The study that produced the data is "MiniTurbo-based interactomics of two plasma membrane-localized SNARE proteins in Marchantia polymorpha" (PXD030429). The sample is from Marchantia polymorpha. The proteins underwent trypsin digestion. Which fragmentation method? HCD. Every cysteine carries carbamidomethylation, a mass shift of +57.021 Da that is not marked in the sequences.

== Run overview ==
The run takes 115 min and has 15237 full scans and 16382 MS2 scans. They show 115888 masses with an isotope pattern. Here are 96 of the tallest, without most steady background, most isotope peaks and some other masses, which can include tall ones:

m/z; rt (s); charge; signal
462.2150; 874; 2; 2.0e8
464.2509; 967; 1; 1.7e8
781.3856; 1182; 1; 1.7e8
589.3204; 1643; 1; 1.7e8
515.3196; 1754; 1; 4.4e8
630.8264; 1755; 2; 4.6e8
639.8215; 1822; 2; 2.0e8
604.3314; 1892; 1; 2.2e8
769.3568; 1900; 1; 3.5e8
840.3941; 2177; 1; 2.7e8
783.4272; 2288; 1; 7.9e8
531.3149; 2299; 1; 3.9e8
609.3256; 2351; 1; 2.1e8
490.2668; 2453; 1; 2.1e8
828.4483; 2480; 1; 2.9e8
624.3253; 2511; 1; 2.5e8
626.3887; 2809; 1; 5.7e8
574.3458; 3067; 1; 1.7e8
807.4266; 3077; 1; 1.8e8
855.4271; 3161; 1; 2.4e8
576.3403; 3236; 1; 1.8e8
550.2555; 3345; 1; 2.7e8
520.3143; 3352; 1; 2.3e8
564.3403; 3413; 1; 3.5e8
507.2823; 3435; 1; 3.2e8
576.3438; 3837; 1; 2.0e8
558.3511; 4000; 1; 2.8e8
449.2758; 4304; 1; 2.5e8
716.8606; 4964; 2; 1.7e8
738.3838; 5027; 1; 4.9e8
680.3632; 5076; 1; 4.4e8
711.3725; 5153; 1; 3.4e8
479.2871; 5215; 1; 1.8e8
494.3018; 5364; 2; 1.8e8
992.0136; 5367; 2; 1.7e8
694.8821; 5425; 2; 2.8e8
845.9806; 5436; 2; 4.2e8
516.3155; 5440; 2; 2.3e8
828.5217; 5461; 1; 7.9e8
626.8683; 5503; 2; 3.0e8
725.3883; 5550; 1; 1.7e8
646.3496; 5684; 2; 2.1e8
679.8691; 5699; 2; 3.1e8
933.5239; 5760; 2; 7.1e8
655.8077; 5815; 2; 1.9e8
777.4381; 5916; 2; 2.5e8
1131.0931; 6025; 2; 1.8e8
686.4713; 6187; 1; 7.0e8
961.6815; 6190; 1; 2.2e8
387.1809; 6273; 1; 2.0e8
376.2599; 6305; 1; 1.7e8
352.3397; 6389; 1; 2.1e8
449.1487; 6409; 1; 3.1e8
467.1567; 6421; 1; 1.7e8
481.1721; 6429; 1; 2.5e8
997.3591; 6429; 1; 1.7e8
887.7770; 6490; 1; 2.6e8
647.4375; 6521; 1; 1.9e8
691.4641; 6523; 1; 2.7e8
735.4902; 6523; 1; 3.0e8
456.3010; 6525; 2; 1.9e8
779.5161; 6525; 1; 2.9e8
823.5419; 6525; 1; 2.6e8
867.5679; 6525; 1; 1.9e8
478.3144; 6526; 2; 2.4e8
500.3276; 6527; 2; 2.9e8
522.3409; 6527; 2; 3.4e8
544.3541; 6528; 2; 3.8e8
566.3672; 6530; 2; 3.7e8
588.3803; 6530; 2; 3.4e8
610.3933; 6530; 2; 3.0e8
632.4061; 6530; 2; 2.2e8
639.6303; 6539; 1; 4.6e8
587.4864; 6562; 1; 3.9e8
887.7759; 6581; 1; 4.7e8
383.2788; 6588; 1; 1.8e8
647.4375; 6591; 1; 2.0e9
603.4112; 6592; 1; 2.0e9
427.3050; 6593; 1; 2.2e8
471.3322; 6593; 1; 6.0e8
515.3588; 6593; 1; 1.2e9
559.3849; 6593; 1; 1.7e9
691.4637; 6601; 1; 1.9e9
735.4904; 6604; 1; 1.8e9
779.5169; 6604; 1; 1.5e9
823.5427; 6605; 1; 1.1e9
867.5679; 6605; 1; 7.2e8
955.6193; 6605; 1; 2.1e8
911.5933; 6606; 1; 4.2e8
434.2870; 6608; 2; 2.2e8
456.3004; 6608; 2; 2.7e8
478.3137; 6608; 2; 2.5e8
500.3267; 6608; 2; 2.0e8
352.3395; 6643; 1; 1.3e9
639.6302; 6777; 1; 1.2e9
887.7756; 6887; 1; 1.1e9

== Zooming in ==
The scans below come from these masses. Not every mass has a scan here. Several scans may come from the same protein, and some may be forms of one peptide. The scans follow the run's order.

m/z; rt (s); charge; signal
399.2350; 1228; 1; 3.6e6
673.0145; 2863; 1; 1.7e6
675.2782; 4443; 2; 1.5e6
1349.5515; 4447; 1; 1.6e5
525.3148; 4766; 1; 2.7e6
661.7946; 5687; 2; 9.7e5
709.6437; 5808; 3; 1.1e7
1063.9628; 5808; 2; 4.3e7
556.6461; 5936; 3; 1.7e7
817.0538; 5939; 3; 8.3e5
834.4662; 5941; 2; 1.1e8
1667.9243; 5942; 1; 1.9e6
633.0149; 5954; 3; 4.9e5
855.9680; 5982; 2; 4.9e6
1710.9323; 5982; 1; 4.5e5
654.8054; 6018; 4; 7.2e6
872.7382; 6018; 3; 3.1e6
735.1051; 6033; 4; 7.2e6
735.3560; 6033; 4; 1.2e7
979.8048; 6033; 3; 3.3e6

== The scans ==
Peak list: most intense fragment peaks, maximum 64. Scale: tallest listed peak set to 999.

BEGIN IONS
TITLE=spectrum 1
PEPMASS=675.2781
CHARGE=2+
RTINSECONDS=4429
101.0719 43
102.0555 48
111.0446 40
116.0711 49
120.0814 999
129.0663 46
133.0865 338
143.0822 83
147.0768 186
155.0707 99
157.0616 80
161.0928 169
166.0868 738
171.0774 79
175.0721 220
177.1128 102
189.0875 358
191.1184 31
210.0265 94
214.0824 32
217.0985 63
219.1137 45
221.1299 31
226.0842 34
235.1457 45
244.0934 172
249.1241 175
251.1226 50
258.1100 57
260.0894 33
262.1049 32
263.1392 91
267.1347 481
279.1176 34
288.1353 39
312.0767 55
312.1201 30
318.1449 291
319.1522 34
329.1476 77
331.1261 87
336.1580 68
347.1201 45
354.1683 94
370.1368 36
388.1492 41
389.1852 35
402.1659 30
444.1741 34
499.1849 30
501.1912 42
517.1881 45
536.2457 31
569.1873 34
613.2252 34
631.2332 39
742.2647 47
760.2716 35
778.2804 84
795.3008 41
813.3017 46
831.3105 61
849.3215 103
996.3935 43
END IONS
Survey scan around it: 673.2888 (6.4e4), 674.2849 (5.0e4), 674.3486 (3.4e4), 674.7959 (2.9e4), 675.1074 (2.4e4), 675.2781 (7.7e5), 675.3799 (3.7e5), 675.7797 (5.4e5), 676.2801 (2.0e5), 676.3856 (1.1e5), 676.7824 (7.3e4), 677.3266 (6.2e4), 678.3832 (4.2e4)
Candidate peptides:
- SSSSGDQEAFSTF, probability 0.99
Source protein: Tubulin alpha chain (MARPO_0083s0058, A0A2R6WJR0)
Peak assignments: 120.0814 (imm F), 166.0868 (y1), 267.1347 (y2), 189.0875 (internal ST), 175.0721 (b2), 147.0768 (a2), 249.1241 (y2-18), 244.0934 (b3-18), 161.0928 (internal ST-28), 849.3215 (b9), 354.1683 (y3), 331.1261 (b4-18), 778.2804 (b8), 157.0616 (b2-18), 171.0774 (internal ST-18), 329.1476 (internal QEA), 336.1580 (y3-18), 831.3105 (b9-18), 258.1100 (internal QE), 102.0555 (imm E), 219.1137 (internal AF), 347.1201 (internal SSGD), 101.0719 (imm Q), 996.3935 (b10), 388.1492 (b5-18), 631.2332 (b7-18), 760.2716 (b8-18), 444.1741 (internal DQEA), 260.0894 (internal SGD), 262.1049 (b3), 191.1184 (internal AF-28)

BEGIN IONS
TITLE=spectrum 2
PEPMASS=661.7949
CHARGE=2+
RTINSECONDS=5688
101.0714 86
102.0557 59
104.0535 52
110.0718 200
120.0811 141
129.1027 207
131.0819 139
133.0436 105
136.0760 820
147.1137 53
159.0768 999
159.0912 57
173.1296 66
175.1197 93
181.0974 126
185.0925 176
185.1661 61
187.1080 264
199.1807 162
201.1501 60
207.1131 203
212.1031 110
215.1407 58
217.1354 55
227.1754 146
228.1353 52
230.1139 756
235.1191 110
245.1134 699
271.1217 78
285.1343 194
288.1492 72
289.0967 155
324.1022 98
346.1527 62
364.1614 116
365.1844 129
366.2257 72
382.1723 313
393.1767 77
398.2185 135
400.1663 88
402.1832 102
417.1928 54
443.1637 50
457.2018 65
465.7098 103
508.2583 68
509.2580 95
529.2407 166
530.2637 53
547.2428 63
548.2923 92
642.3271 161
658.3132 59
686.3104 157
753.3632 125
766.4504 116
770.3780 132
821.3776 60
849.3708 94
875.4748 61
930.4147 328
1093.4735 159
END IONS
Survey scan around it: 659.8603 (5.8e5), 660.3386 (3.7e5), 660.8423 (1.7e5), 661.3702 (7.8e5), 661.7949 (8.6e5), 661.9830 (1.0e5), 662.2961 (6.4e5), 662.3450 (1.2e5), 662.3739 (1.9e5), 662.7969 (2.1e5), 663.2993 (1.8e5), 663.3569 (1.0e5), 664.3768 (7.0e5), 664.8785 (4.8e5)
Candidate peptides:
- TGAYCQLFHPE, probability 0.99
Source protein: Tubulin alpha chain (MARPO_0083s0058, A0A2R6WJR0)
Peak assignments: 159.0768 (b2), 136.0760 (imm Y), 230.1139 (b3), 245.1134 (y2), 930.4147 (y7), 382.1723 (y3), 110.0718 (imm H), 285.1343 (internal FH), 529.2407 (y4), 642.3271 (y5), 1093.4735 (y8), 289.0967 (internal CQ), 120.0811 (imm F), 131.0819 (a2), 398.2185 (internal LFH), 770.3780 (y6), 365.1844 (a4), 753.3632 (y6-17), 364.1614 (y3-18), 212.1031 (b3-18), 235.1191 (internal HP), 133.0436 (imm C(cam)), 465.7098 (y7^2+), 402.1832 (internal CQL), 324.1022 (internal YC), 101.0714 (imm Q), 393.1767 (b4), 457.2018 (y7-17^2+), 547.2428 (y8^2+), 102.0557 (imm E)

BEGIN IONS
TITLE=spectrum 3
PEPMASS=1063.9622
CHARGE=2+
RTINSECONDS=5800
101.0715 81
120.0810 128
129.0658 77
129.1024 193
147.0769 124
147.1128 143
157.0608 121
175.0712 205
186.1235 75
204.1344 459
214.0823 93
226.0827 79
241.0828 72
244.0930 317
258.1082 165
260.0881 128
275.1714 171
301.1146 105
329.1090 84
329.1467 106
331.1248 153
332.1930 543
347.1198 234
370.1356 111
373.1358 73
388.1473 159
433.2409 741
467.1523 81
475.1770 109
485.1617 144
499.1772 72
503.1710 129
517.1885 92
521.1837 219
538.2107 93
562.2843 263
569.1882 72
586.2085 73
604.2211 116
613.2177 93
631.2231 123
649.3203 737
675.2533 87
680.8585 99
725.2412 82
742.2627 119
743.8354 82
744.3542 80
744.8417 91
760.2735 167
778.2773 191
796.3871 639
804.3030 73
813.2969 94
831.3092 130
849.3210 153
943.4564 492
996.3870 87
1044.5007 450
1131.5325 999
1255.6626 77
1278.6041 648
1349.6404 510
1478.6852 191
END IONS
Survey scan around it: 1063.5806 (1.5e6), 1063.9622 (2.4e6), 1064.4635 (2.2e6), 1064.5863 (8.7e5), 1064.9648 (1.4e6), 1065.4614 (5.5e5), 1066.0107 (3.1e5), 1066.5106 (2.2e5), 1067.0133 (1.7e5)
Against scan 1, this peptide measures about 777.37 Da heavier. Recurring here: that scan's b2, b9 and b10. Shifted by that mass: scan 1's y1 to 943.4564 (y9 here), y2 to 1044.5007 (y10 here), y3 to 1131.5325 (y11 here).
Candidate peptides:
- SSSSGDQEAFSTFFSETGAGK, probability 0.99
Source protein: Tubulin alpha chain (MARPO_0083s0058, A0A2R6WJR0)
Peak assignments: 1131.5325 (y11), 433.2409 (y5), 649.3203 (y7), 1278.6041 (y12), 796.3871 (y8), 332.1930 (y4), 1349.6404 (y13), 943.4564 (y9), 204.1344 (y2), 1044.5007 (y10), 244.0930 (b3-18), 562.2843 (y6), 347.1198 (internal SSGD), 521.1837 (b6), 175.0712 (b2), 129.1024 (y1-18), 1478.6852 (y14), 275.1714 (y3), 760.2735 (b8-18), 258.1082 (internal QE), 388.1473 (b5-18), 849.3210 (b9), 331.1248 (b4-18), 147.1128 (y1), 831.3092 (b9-18), 503.1710 (b6-18), 120.0810 (imm F), 260.0881 (internal SGD), 147.0769 (a2), 157.0608 (b2-18), 329.1467 (internal QEA), 301.1146 (internal GDQ), 996.3870 (b10), 101.0715 (imm Q), 129.0658 (internal GA), 186.1235 (y2-18), 373.1358 (internal DQE)

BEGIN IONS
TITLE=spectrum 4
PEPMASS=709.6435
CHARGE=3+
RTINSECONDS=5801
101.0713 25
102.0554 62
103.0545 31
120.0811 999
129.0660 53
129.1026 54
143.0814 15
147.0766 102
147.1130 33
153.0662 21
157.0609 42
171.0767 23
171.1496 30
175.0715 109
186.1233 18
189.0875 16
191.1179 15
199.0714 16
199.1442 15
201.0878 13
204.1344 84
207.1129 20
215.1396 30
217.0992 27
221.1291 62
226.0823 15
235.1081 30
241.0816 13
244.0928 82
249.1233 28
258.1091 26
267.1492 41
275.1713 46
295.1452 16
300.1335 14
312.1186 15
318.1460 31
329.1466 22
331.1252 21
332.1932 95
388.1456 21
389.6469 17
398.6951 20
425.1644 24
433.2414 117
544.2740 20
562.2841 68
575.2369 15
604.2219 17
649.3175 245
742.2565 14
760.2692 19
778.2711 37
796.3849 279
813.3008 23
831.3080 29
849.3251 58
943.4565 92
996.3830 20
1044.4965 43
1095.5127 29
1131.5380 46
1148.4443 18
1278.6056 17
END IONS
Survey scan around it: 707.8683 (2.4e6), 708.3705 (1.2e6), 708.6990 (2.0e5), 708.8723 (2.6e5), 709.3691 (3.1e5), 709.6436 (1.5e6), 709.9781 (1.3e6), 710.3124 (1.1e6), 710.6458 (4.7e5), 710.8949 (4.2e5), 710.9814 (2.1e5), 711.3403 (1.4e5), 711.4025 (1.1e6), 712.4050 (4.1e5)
The same neutral mass as scan 3, in a different charge state and at about the same time. The peaks in common include scan 3's y5, y6, y7, y8, y9, y10, y11 and y12.
Candidate peptides:
- SSSSGDQEAFSTFFSETGAGK, probability 0.99
Source protein: Tubulin alpha chain (MARPO_0083s0058, A0A2R6WJR0)
Peak assignments: 120.0811 (imm F), 796.3849 (y8), 649.3175 (y7), 433.2414 (y5), 175.0715 (b2), 147.0766 (a2), 332.1932 (y4), 943.4565 (y9), 204.1344 (y2), 244.0928 (b3-18), 562.2841 (y6), 221.1291 (internal TF-28), 102.0554 (imm E), 849.3251 (b9), 129.1026 (y1-18), 129.0660 (internal GA), 275.1713 (y3), 1131.5380 (y11), 1044.4965 (y10), 157.0609 (b2-18), 267.1492 (internal FF-28), 147.1130 (y1), 235.1081 (internal FS), 831.3080 (b9-18), 249.1233 (internal TF), 217.0992 (internal FS-18), 258.1091 (internal QE), 101.0713 (imm Q), 171.0767 (internal ST-18), 329.1466 (internal QEA), 388.1456 (b5-18), 331.1252 (b4-18), 398.6951 (y8^2+), 544.2740 (y6-18), 996.3830 (b10), 207.1129 (internal FS-28), 760.2692 (b8-18), 186.1233 (y2-18), 1278.6056 (y12), 295.1452 (internal FF), 189.0875 (internal ST), 201.0878 (internal EA)

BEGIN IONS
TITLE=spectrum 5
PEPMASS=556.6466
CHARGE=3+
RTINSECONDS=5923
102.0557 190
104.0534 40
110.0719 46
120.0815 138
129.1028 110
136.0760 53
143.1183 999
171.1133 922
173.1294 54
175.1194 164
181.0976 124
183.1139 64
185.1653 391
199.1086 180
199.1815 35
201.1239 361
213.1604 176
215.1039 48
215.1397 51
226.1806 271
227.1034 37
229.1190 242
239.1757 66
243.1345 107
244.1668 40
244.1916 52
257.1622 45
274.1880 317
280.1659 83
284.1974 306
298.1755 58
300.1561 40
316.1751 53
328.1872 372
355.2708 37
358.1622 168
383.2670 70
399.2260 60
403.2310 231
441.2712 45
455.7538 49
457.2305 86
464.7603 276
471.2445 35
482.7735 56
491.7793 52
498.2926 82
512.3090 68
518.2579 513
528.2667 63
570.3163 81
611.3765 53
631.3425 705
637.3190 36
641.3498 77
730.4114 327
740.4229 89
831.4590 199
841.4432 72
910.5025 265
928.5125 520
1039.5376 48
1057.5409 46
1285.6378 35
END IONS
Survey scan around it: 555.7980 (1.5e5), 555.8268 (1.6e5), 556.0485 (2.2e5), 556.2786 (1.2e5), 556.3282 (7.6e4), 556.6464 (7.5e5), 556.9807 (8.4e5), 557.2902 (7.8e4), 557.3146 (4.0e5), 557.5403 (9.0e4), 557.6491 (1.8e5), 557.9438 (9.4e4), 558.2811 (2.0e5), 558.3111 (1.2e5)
Candidate peptides:
- AVLVDLEPTVIDEVR, probability 0.99
Source protein: Tubulin alpha chain (MARPO_0083s0058, A0A2R6WJR0)
Peak assignments: 143.1183 (a2), 171.1133 (b2), 631.3425 (y5), 928.5125 (y8), 518.2579 (y4), 185.1653 (internal VL-28), 328.1872 (internal LVD), 201.1239 (internal TV), 730.4114 (y6), 274.1880 (y2), 284.1974 (b3), 464.7603 (y8^2+), 910.5025 (y8-18), 229.1190 (internal DL), 403.2310 (y3), 831.4590 (y7), 102.0557 (imm E), 199.1086 (internal PT), 213.1604 (internal VL), 358.1622 (internal DLE), 175.1194 (y1), 181.0976 (internal PT-18), 243.1345 (internal LE), 740.4229 (b7), 457.2305 (internal VDLE), 280.1659 (internal PTV-18), 498.2926 (b5), 383.2670 (b4), 183.1139 (internal TV-18), 298.1755 (internal PTV), 173.1294 (internal TV-28), 611.3765 (b6), 316.1751 (y5^2+), 215.1397 (internal LE-28), 455.7538 (y8-18^2+), 215.1039 (internal VD), 1039.5376 (y9-18), 257.1622 (y2-17), 441.2712 (internal LVDL), 227.1034 (internal EP), 355.2708 (a4)

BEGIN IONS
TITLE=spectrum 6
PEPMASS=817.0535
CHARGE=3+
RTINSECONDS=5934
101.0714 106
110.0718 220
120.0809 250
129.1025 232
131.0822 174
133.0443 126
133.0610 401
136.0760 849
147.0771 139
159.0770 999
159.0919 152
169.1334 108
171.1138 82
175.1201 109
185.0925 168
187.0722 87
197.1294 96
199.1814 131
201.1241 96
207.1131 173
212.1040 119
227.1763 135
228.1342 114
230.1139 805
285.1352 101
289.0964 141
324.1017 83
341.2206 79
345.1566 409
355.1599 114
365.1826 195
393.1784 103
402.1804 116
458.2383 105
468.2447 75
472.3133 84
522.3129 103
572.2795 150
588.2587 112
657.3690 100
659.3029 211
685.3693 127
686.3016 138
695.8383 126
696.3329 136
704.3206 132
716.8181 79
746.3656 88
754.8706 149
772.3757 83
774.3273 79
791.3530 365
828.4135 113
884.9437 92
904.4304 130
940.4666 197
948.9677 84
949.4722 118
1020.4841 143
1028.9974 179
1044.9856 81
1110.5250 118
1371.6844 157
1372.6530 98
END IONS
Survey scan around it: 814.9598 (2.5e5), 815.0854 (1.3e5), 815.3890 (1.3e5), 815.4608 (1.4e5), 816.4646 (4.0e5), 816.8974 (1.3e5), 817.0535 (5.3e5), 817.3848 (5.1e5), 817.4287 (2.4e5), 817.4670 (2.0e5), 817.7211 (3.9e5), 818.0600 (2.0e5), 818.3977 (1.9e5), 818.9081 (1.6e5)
Compared with scan 2, the neutral mass is about 1126.56 Da heavier. Recurring here: that scan's b2, b3 and b4. Moved by the same mass, divided by the ion's charge: scan 2's y2 to 1371.6844 (y13 here), y7^2+ to 1028.9974 (y18^2+ here), y8^2+ to 1110.5250 (y19^2+ here).
Candidate peptides:
- TGAYCQLFHPEQLISGKEDAAN, probability 0.99
Source protein: Tubulin alpha chain (MARPO_0083s0058, A0A2R6WJR0)
Peak assignments: 159.0770 (b2), 136.0760 (imm Y), 230.1139 (b3), 133.0610 (y1), 791.3530 (y8), 120.0809 (imm F), 110.0718 (imm H), 940.4666 (y17-17^2+), 365.1826 (a4), 1028.9974 (y18^2+), 131.0822 (a2), 1371.6844 (y13), 754.8706 (y14^2+), 1020.4841 (y18-17^2+), 289.0964 (internal CQ), 686.3016 (y7-18), 227.1763 (internal LI), 704.3206 (y7), 199.1814 (internal LI-28), 904.4304 (y9), 133.0443 (imm C(cam)), 212.1040 (b3-18), 949.4722 (y17^2+ isotope), 1110.5250 (y19^2+), 402.1804 (internal CQL), 355.1599 (internal PEQ), 828.4135 (y15^2+), 588.2587 (b10^2+), 101.0714 (imm Q), 393.1784 (b4), 285.1352 (internal FH), 201.1241 (internal IS), 884.9437 (y16^2+), 746.3656 (y14-17^2+), 187.0722 (y2-17), 948.9677 (y17^2+), 324.1017 (internal YC), 774.3273 (y8-17), 716.8181 (b12^2+), 468.2447 (internal PEQL)

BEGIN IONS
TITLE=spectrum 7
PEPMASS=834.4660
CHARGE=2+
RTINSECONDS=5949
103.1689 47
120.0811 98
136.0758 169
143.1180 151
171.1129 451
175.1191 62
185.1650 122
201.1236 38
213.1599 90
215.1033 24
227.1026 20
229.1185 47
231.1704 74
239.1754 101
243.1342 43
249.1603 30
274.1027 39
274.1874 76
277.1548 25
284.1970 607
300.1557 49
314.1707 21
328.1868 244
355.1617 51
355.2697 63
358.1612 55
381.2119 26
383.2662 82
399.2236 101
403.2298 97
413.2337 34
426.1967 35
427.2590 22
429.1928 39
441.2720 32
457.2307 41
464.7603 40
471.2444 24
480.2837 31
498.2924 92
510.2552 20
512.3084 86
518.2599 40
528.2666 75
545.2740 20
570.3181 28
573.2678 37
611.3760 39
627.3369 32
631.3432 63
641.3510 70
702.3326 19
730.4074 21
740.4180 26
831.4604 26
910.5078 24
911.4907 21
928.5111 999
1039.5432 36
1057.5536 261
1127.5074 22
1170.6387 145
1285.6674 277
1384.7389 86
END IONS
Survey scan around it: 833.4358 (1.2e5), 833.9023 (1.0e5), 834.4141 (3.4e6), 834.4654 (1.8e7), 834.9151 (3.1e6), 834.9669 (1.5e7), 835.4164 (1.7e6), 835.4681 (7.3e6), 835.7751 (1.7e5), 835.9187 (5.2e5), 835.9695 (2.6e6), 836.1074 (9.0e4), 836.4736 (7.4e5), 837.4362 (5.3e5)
The same neutral mass as scan 5, at another charge and at about the same time. The peaks in common include scan 5's y2, y3, y4, y5, y6, y7, y8 and y8^2+.
Candidate peptides:
- AVLVDLEPTVIDEVR, probability 0.99
Source protein: Tubulin alpha chain (MARPO_0083s0058, A0A2R6WJR0)
Peak assignments: 928.5111 (y8), 284.1970 (b3), 171.1129 (b2), 1285.6674 (y11), 1057.5536 (y9), 328.1868 (internal LVD), 143.1180 (a2), 1170.6387 (y10), 185.1650 (internal VL-28), 403.2298 (y3), 498.2924 (b5), 213.1599 (internal VL), 1384.7389 (y12), 383.2662 (b4), 274.1874 (y2), 355.2697 (a4), 631.3432 (y5), 175.1191 (y1), 358.1612 (internal DLE), 229.1185 (internal DL), 243.1342 (internal LE), 457.2307 (internal VDLE), 518.2599 (y4), 464.7603 (y8^2+), 611.3760 (b6), 201.1236 (internal TV), 1039.5432 (y9-18), 441.2720 (internal LVDL), 480.2837 (b5-18), 740.4180 (b7), 831.4604 (y7), 910.5078 (y8-18), 215.1033 (internal VD), 427.2590 (internal VLVD), 911.4907 (y8-17), 730.4074 (y6), 227.1026 (internal EP)

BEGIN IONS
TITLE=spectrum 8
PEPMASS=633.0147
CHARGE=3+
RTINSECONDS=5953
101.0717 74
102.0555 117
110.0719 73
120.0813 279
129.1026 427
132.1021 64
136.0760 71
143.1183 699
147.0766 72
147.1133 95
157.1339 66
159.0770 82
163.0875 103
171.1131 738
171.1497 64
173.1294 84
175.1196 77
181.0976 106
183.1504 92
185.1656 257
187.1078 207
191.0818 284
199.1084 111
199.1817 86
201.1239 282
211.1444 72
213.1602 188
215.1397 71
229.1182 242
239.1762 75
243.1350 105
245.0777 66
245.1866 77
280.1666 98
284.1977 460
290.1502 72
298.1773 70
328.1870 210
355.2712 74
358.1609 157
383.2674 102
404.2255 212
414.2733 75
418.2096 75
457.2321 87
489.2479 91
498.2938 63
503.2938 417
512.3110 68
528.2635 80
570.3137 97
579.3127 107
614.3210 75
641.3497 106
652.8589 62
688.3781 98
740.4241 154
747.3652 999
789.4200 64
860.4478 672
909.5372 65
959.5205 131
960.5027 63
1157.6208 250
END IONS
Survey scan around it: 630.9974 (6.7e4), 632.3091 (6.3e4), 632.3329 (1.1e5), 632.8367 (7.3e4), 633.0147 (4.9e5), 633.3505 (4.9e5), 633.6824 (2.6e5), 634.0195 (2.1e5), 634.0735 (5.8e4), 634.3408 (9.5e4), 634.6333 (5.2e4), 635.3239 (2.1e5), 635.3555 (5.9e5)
Against scan 5, this peptide measures about 229.10 Da heavier. The peaks in common include scan 5's b2, b3, b4, b5 and b7. Moved by the same mass: that scan's y1 to 404.2255 (y4 here), y2 to 503.2938 (y5 here), y4 to 747.3652 (y7 here), y5 to 860.4478 (y8 here), y6 to 959.5205 (y9 here).
Candidate peptides:
- AVLVDLEPTVIDEVRTGA, probability 0.99
Source protein: Tubulin alpha chain (MARPO_0083s0058, A0A2R6WJR0)
Peak assignments: 747.3652 (y7), 171.1131 (b2), 143.1183 (a2), 860.4478 (y8), 284.1977 (b3), 503.2938 (y5), 201.1239 (internal TV), 185.1656 (internal VL-28), 1157.6208 (y11), 229.1182 (internal DL), 404.2255 (y4), 328.1870 (internal LVD), 213.1602 (internal VL), 358.1609 (internal DLE), 740.4241 (b7), 959.5205 (y9), 102.0555 (imm E), 199.1084 (internal PT), 579.3127 (y11^2+), 181.0976 (internal PT-18), 243.1350 (internal LE), 383.2674 (b4), 280.1666 (internal PTV-18), 570.3137 (y11-18^2+), 457.2321 (internal VDLE), 173.1294 (internal TV-28), 159.0770 (internal TG), 614.3210 (y6-18), 355.2712 (a4), 147.0766 (y2), 215.1397 (internal LE-28), 298.1773 (internal PTV), 245.0777 (internal DE), 498.2938 (b5)

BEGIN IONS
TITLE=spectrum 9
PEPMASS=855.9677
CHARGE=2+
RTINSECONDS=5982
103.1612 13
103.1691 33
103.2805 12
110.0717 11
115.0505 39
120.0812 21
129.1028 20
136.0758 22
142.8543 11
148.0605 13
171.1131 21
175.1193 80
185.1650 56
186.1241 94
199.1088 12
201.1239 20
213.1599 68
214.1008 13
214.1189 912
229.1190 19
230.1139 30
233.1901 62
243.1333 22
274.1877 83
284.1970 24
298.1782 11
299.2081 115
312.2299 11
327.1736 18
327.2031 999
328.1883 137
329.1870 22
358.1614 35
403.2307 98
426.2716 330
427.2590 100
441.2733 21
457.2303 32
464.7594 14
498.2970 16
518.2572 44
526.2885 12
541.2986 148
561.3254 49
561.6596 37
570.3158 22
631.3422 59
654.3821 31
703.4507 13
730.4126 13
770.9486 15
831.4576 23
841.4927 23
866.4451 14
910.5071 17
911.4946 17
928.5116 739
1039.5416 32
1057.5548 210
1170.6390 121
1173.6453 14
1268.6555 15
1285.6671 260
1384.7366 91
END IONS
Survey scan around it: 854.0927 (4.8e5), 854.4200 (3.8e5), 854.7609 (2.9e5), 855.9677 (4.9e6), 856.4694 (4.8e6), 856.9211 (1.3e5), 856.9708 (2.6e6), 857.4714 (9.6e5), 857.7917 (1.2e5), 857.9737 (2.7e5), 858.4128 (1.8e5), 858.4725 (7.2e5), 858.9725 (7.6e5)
Relative to scan 5, this peptide measures about 43.00 Da heavier. Recurring here: that scan's y2, y3, y4, y5, y6, y7, y8 and y8^2+. Moved by the same mass: that scan's b2 to 214.1189, b3 to 327.2031, b4 to 426.2716, b5 to 541.2986, b6 to 654.3821.
Candidate peptides:
- [+43.0058]-AVLVDLEPTVIDEVR, probability 0.90
Source protein: Tubulin alpha chain (MARPO_0083s0058, A0A2R6WJR0)
Peak assignments: 327.2031 (b3), 214.1189 (b2), 928.5116 (y8), 426.2716 (b4), 1285.6671 (y11), 1057.5548 (y9), 541.2986 (b5), 328.1883 (internal LVD), 1170.6390 (y10), 299.2081 (a3), 427.2590 (internal VLVD), 403.2307 (y3), 186.1241 (a2), 1384.7366 (y12), 274.1877 (y2), 175.1193 (y1), 213.1599 (internal VL), 631.3422 (y5), 185.1650 (internal VL-28), 518.2572 (y4), 115.0505 (b1), 358.1614 (internal DLE), 457.2303 (internal VDLE), 1039.5416 (y9-18), 654.3821 (b6), 831.4576 (y7), 243.1333 (internal LE), 441.2733 (internal LVDL), 171.1131 (internal PT-28), 201.1239 (internal TV), 229.1190 (internal DL), 910.5071 (y8-18), 464.7594 (y8^2+), 730.4126 (y6), 526.2885 (internal PTVID), 199.1088 (internal PT), 312.2299 (internal VLV), 298.1782 (internal PTV)

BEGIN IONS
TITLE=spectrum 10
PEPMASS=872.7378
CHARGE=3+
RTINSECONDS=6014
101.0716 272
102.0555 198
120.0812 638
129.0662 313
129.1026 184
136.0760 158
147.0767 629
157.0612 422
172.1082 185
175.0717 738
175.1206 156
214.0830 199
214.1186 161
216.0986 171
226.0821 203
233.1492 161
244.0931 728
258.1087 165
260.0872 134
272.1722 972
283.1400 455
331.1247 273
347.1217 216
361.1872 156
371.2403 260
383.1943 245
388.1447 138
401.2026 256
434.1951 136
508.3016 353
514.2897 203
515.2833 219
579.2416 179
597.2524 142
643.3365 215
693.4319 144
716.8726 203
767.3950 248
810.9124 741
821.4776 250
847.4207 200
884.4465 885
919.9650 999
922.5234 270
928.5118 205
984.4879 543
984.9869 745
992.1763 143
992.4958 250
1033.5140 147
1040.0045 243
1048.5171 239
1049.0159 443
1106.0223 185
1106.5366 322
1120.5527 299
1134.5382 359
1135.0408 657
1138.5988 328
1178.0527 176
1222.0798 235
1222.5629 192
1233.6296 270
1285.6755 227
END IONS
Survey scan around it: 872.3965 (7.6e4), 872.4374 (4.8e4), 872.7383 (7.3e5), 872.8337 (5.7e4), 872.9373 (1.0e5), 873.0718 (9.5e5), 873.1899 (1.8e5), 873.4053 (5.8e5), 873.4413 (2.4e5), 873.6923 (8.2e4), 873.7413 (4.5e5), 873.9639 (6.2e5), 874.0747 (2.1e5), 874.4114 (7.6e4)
Relative to scan 3, the neutral mass is about 489.28 Da heavier. Shared peaks include that scan's b2. Shifted by that mass: scan 3's y4 to 821.4776 (y8 here), y5 to 922.5234 (y9 here), y7 to 1138.5988 (y11 here), y8 to 1285.6755 (y12 here).
Candidate peptides:
- SSSSGDQEAFSTFFSETGAGKHVPR, probability 0.99
Source protein: Tubulin alpha chain (MARPO_0083s0058, A0A2R6WJR0)
Peak assignments: 919.9650 (y17^2+), 272.1722 (y2), 884.4465 (y16^2+), 984.9869 (y18^2+ isotope), 810.9124 (y15^2+), 175.0717 (b2), 244.0931 (b3-18), 1135.0408 (y21^2+ isotope), 120.0812 (imm F), 147.0767 (a2), 984.4879 (y18^2+), 1049.0159 (y19^2+ isotope), 157.0612 (b2-18), 1134.5382 (y21^2+), 508.3016 (y4), 1138.5988 (y11), 129.0662 (internal GA), 331.1247 (b4-18), 101.0716 (imm Q), 922.5234 (y9), 371.2403 (y3), 821.4776 (y8), 767.3950 (y14^2+), 1040.0045 (y19-17^2+), 1048.5171 (y19^2+), 1285.6755 (y12), 347.1217 (internal SSGD), 643.3365 (y12^2+), 716.8726 (y13^2+), 102.0555 (imm E), 1106.0223 (y20^2+), 1178.0527 (y22^2+), 258.1087 (internal QE), 175.1206 (y1), 388.1447 (b5-18), 260.0872 (internal SGD)

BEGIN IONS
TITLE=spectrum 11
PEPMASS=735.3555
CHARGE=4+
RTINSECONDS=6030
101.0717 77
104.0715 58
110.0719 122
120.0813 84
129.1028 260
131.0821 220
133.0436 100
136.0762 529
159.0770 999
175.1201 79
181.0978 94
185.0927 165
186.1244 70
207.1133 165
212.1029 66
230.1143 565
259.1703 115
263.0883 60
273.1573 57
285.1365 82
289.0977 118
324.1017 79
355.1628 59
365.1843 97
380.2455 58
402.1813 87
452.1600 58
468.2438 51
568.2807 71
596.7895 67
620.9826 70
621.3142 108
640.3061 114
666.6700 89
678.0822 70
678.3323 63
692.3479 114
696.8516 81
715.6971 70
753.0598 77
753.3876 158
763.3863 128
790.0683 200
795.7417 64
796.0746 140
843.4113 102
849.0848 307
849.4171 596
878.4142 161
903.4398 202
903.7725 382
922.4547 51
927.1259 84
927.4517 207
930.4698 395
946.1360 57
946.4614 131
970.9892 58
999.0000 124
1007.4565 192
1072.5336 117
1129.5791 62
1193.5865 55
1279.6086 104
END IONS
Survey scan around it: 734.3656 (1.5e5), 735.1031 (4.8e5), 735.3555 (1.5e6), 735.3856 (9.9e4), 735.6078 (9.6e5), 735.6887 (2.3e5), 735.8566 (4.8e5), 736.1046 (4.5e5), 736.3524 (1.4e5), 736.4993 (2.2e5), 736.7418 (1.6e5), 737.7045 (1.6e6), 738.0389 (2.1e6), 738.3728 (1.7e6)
Candidate peptides:
- TGAYCQLFHPEQLISGKEDAANNFAR as its M+1 isotope, probability 0.99
Source protein: Tubulin alpha chain (MARPO_0083s0058, A0A2R6WJR0)
Peak assignments: 159.0770 (b2), 849.4171 (y22^3+ isotope), 230.1143 (b3), 136.0762 (imm Y), 930.4698 (y17^2+), 903.7725 (y23^3+ isotope), 849.0848 (y22^3+), 131.0821 (a2), 903.4398 (y23^3+), 1007.4565 (y9), 878.4142 (y8), 753.3876 (y14^2+), 796.0746 (y21^3+ isotope), 763.3863 (y7), 999.0000 (y18^2+), 110.0719 (imm H), 289.0977 (internal CQ), 1072.5336 (y19^2+), 692.3479 (y6), 640.3061 (y12^2+), 621.3142 (y5), 1279.6086 (y12), 133.0436 (imm C(cam)), 402.1813 (internal CQL), 120.0813 (imm F), 927.1259 (y24^3+), 285.1365 (internal FH), 696.8516 (y13^2+), 324.1017 (internal YC), 175.1201 (y1), 101.0717 (imm Q), 753.0598 (y20^3+), 568.2807 (y10^2+), 186.1244 (internal GK), 596.7895 (y11^2+), 212.1029 (b3-18), 795.7417 (y21^3+), 355.1628 (internal PEQ), 452.1600 (internal YCQ), 273.1573 (internal SGK), 946.1360 (y25^3+), 468.2438 (internal PEQL)

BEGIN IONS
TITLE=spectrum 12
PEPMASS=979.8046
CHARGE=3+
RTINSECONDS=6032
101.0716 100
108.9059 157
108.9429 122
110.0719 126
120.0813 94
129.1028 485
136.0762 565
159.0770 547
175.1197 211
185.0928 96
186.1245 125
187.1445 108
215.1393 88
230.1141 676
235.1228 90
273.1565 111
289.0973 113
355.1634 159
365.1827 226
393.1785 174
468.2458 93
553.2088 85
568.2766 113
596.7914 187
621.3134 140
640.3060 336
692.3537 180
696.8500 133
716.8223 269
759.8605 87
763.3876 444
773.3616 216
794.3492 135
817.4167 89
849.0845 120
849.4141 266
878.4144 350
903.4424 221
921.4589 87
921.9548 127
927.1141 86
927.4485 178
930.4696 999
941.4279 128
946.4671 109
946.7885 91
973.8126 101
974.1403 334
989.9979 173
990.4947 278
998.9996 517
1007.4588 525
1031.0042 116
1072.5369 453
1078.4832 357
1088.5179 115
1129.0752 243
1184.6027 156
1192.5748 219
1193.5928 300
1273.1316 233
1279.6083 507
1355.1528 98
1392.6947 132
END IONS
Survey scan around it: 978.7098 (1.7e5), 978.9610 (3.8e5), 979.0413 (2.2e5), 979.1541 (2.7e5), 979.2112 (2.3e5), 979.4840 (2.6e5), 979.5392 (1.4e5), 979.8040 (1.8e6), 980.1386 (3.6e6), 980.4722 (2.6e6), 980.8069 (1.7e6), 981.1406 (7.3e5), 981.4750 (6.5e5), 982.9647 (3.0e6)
Against scan 6, this peptide measures about 488.25 Da heavier. Recurring here: scan 6's b2, b3, b4 and b12^2+. Shifted by that mass, divided by the ion's charge: scan 6's y1 to 621.3134 (y5 here), y7 to 1192.5748 (y11 here), y8 to 1279.6083 (y12 here), y9 to 1392.6947 (y13 here), y14^2+ to 998.9996 (y18^2+ here).
Candidate peptides:
- TGAYCQLFHPEQLISGKEDAANNFAR, probability 0.99
Source protein: Tubulin alpha chain (MARPO_0083s0058, A0A2R6WJR0)
Peak assignments: 930.4696 (y17^2+), 230.1141 (b3), 136.0762 (imm Y), 159.0770 (b2), 1007.4588 (y9), 998.9996 (y18^2+), 1279.6083 (y12), 1072.5369 (y19^2+), 763.3876 (y7), 1078.4832 (b9), 878.4144 (y8), 640.3060 (y12^2+), 974.1403 (p-17^3+), 990.4947 (y18-17^2+), 716.8223 (b12^2+), 1129.0752 (y20^2+), 1273.1316 (y22^2+), 365.1827 (a4), 903.4424 (y23^3+), 1192.5748 (y11), 773.3616 (b13^2+), 175.1197 (y1), 596.7914 (y11^2+), 692.3537 (y6), 927.4485 (y24^3+ isotope), 393.1785 (b4), 989.9979 (y18-18^2+), 355.1634 (internal PEQ), 1184.6027 (y21-17^2+), 621.3134 (y5), 794.3492 (b7), 696.8500 (y13^2+), 1392.6947 (y13), 941.4279 (b8), 921.9548 (y17-17^2+), 110.0719 (imm H), 186.1245 (internal GK), 289.0973 (internal CQ), 568.2766 (y10^2+), 273.1565 (internal SGK), 973.8126 (p-18^3+), 101.0716 (imm Q), 120.0813 (imm F), 468.2458 (internal PEQL), 817.4167 (y15^2+), 921.4589 (y17-18^2+), 927.1141 (y24^3+), 553.2088 (b5)

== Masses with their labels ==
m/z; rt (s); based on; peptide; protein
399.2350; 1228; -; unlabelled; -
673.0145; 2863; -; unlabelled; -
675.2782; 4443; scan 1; SSSSGDQEAFSTF; Tubulin alpha chain (A0A2R6WJR0)
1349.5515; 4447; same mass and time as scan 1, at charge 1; SSSSGDQEAFSTF; Tubulin alpha chain (A0A2R6WJR0)
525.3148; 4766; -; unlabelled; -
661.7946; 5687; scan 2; TGAYCQLFHPE; Tubulin alpha chain (A0A2R6WJR0)
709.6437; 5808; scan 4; SSSSGDQEAFSTFFSETGAGK; Tubulin alpha chain (A0A2R6WJR0)
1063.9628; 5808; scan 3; SSSSGDQEAFSTFFSETGAGK; Tubulin alpha chain (A0A2R6WJR0)
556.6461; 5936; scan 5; AVLVDLEPTVIDEVR; Tubulin alpha chain (A0A2R6WJR0)
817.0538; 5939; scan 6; TGAYCQLFHPEQLISGKEDAAN; Tubulin alpha chain (A0A2R6WJR0)
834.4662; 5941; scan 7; AVLVDLEPTVIDEVR; Tubulin alpha chain (A0A2R6WJR0)
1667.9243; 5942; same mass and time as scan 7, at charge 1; AVLVDLEPTVIDEVR; Tubulin alpha chain (A0A2R6WJR0)
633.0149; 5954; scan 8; AVLVDLEPTVIDEVRTGA; Tubulin alpha chain (A0A2R6WJR0)
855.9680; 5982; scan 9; [+43.0058]-AVLVDLEPTVIDEVR; Tubulin alpha chain (A0A2R6WJR0)
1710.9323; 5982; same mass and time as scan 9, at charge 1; [+43.0058]-AVLVDLEPTVIDEVR; Tubulin alpha chain (A0A2R6WJR0)
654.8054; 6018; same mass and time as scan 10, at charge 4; SSSSGDQEAFSTFFSETGAGKHVPR; Tubulin alpha chain (A0A2R6WJR0)
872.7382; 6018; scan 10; SSSSGDQEAFSTFFSETGAGKHVPR; Tubulin alpha chain (A0A2R6WJR0)
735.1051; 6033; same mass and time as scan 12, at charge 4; TGAYCQLFHPEQLISGKEDAANNFAR; Tubulin alpha chain (A0A2R6WJR0)
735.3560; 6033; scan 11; TGAYCQLFHPEQLISGKEDAANNFAR as its M+1 isotope; Tubulin alpha chain (A0A2R6WJR0)
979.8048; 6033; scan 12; TGAYCQLFHPEQLISGKEDAANNFAR; Tubulin alpha chain (A0A2R6WJR0)

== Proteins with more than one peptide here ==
- Scans 1, 2, 3, 4, 5, 6, 7, 8, 9, 10, 11 and 12: 8 peptides of Tubulin alpha chain (MARPO_0083s0058, A0A2R6WJR0). These scans cover residues 46-111 of its 455 residues.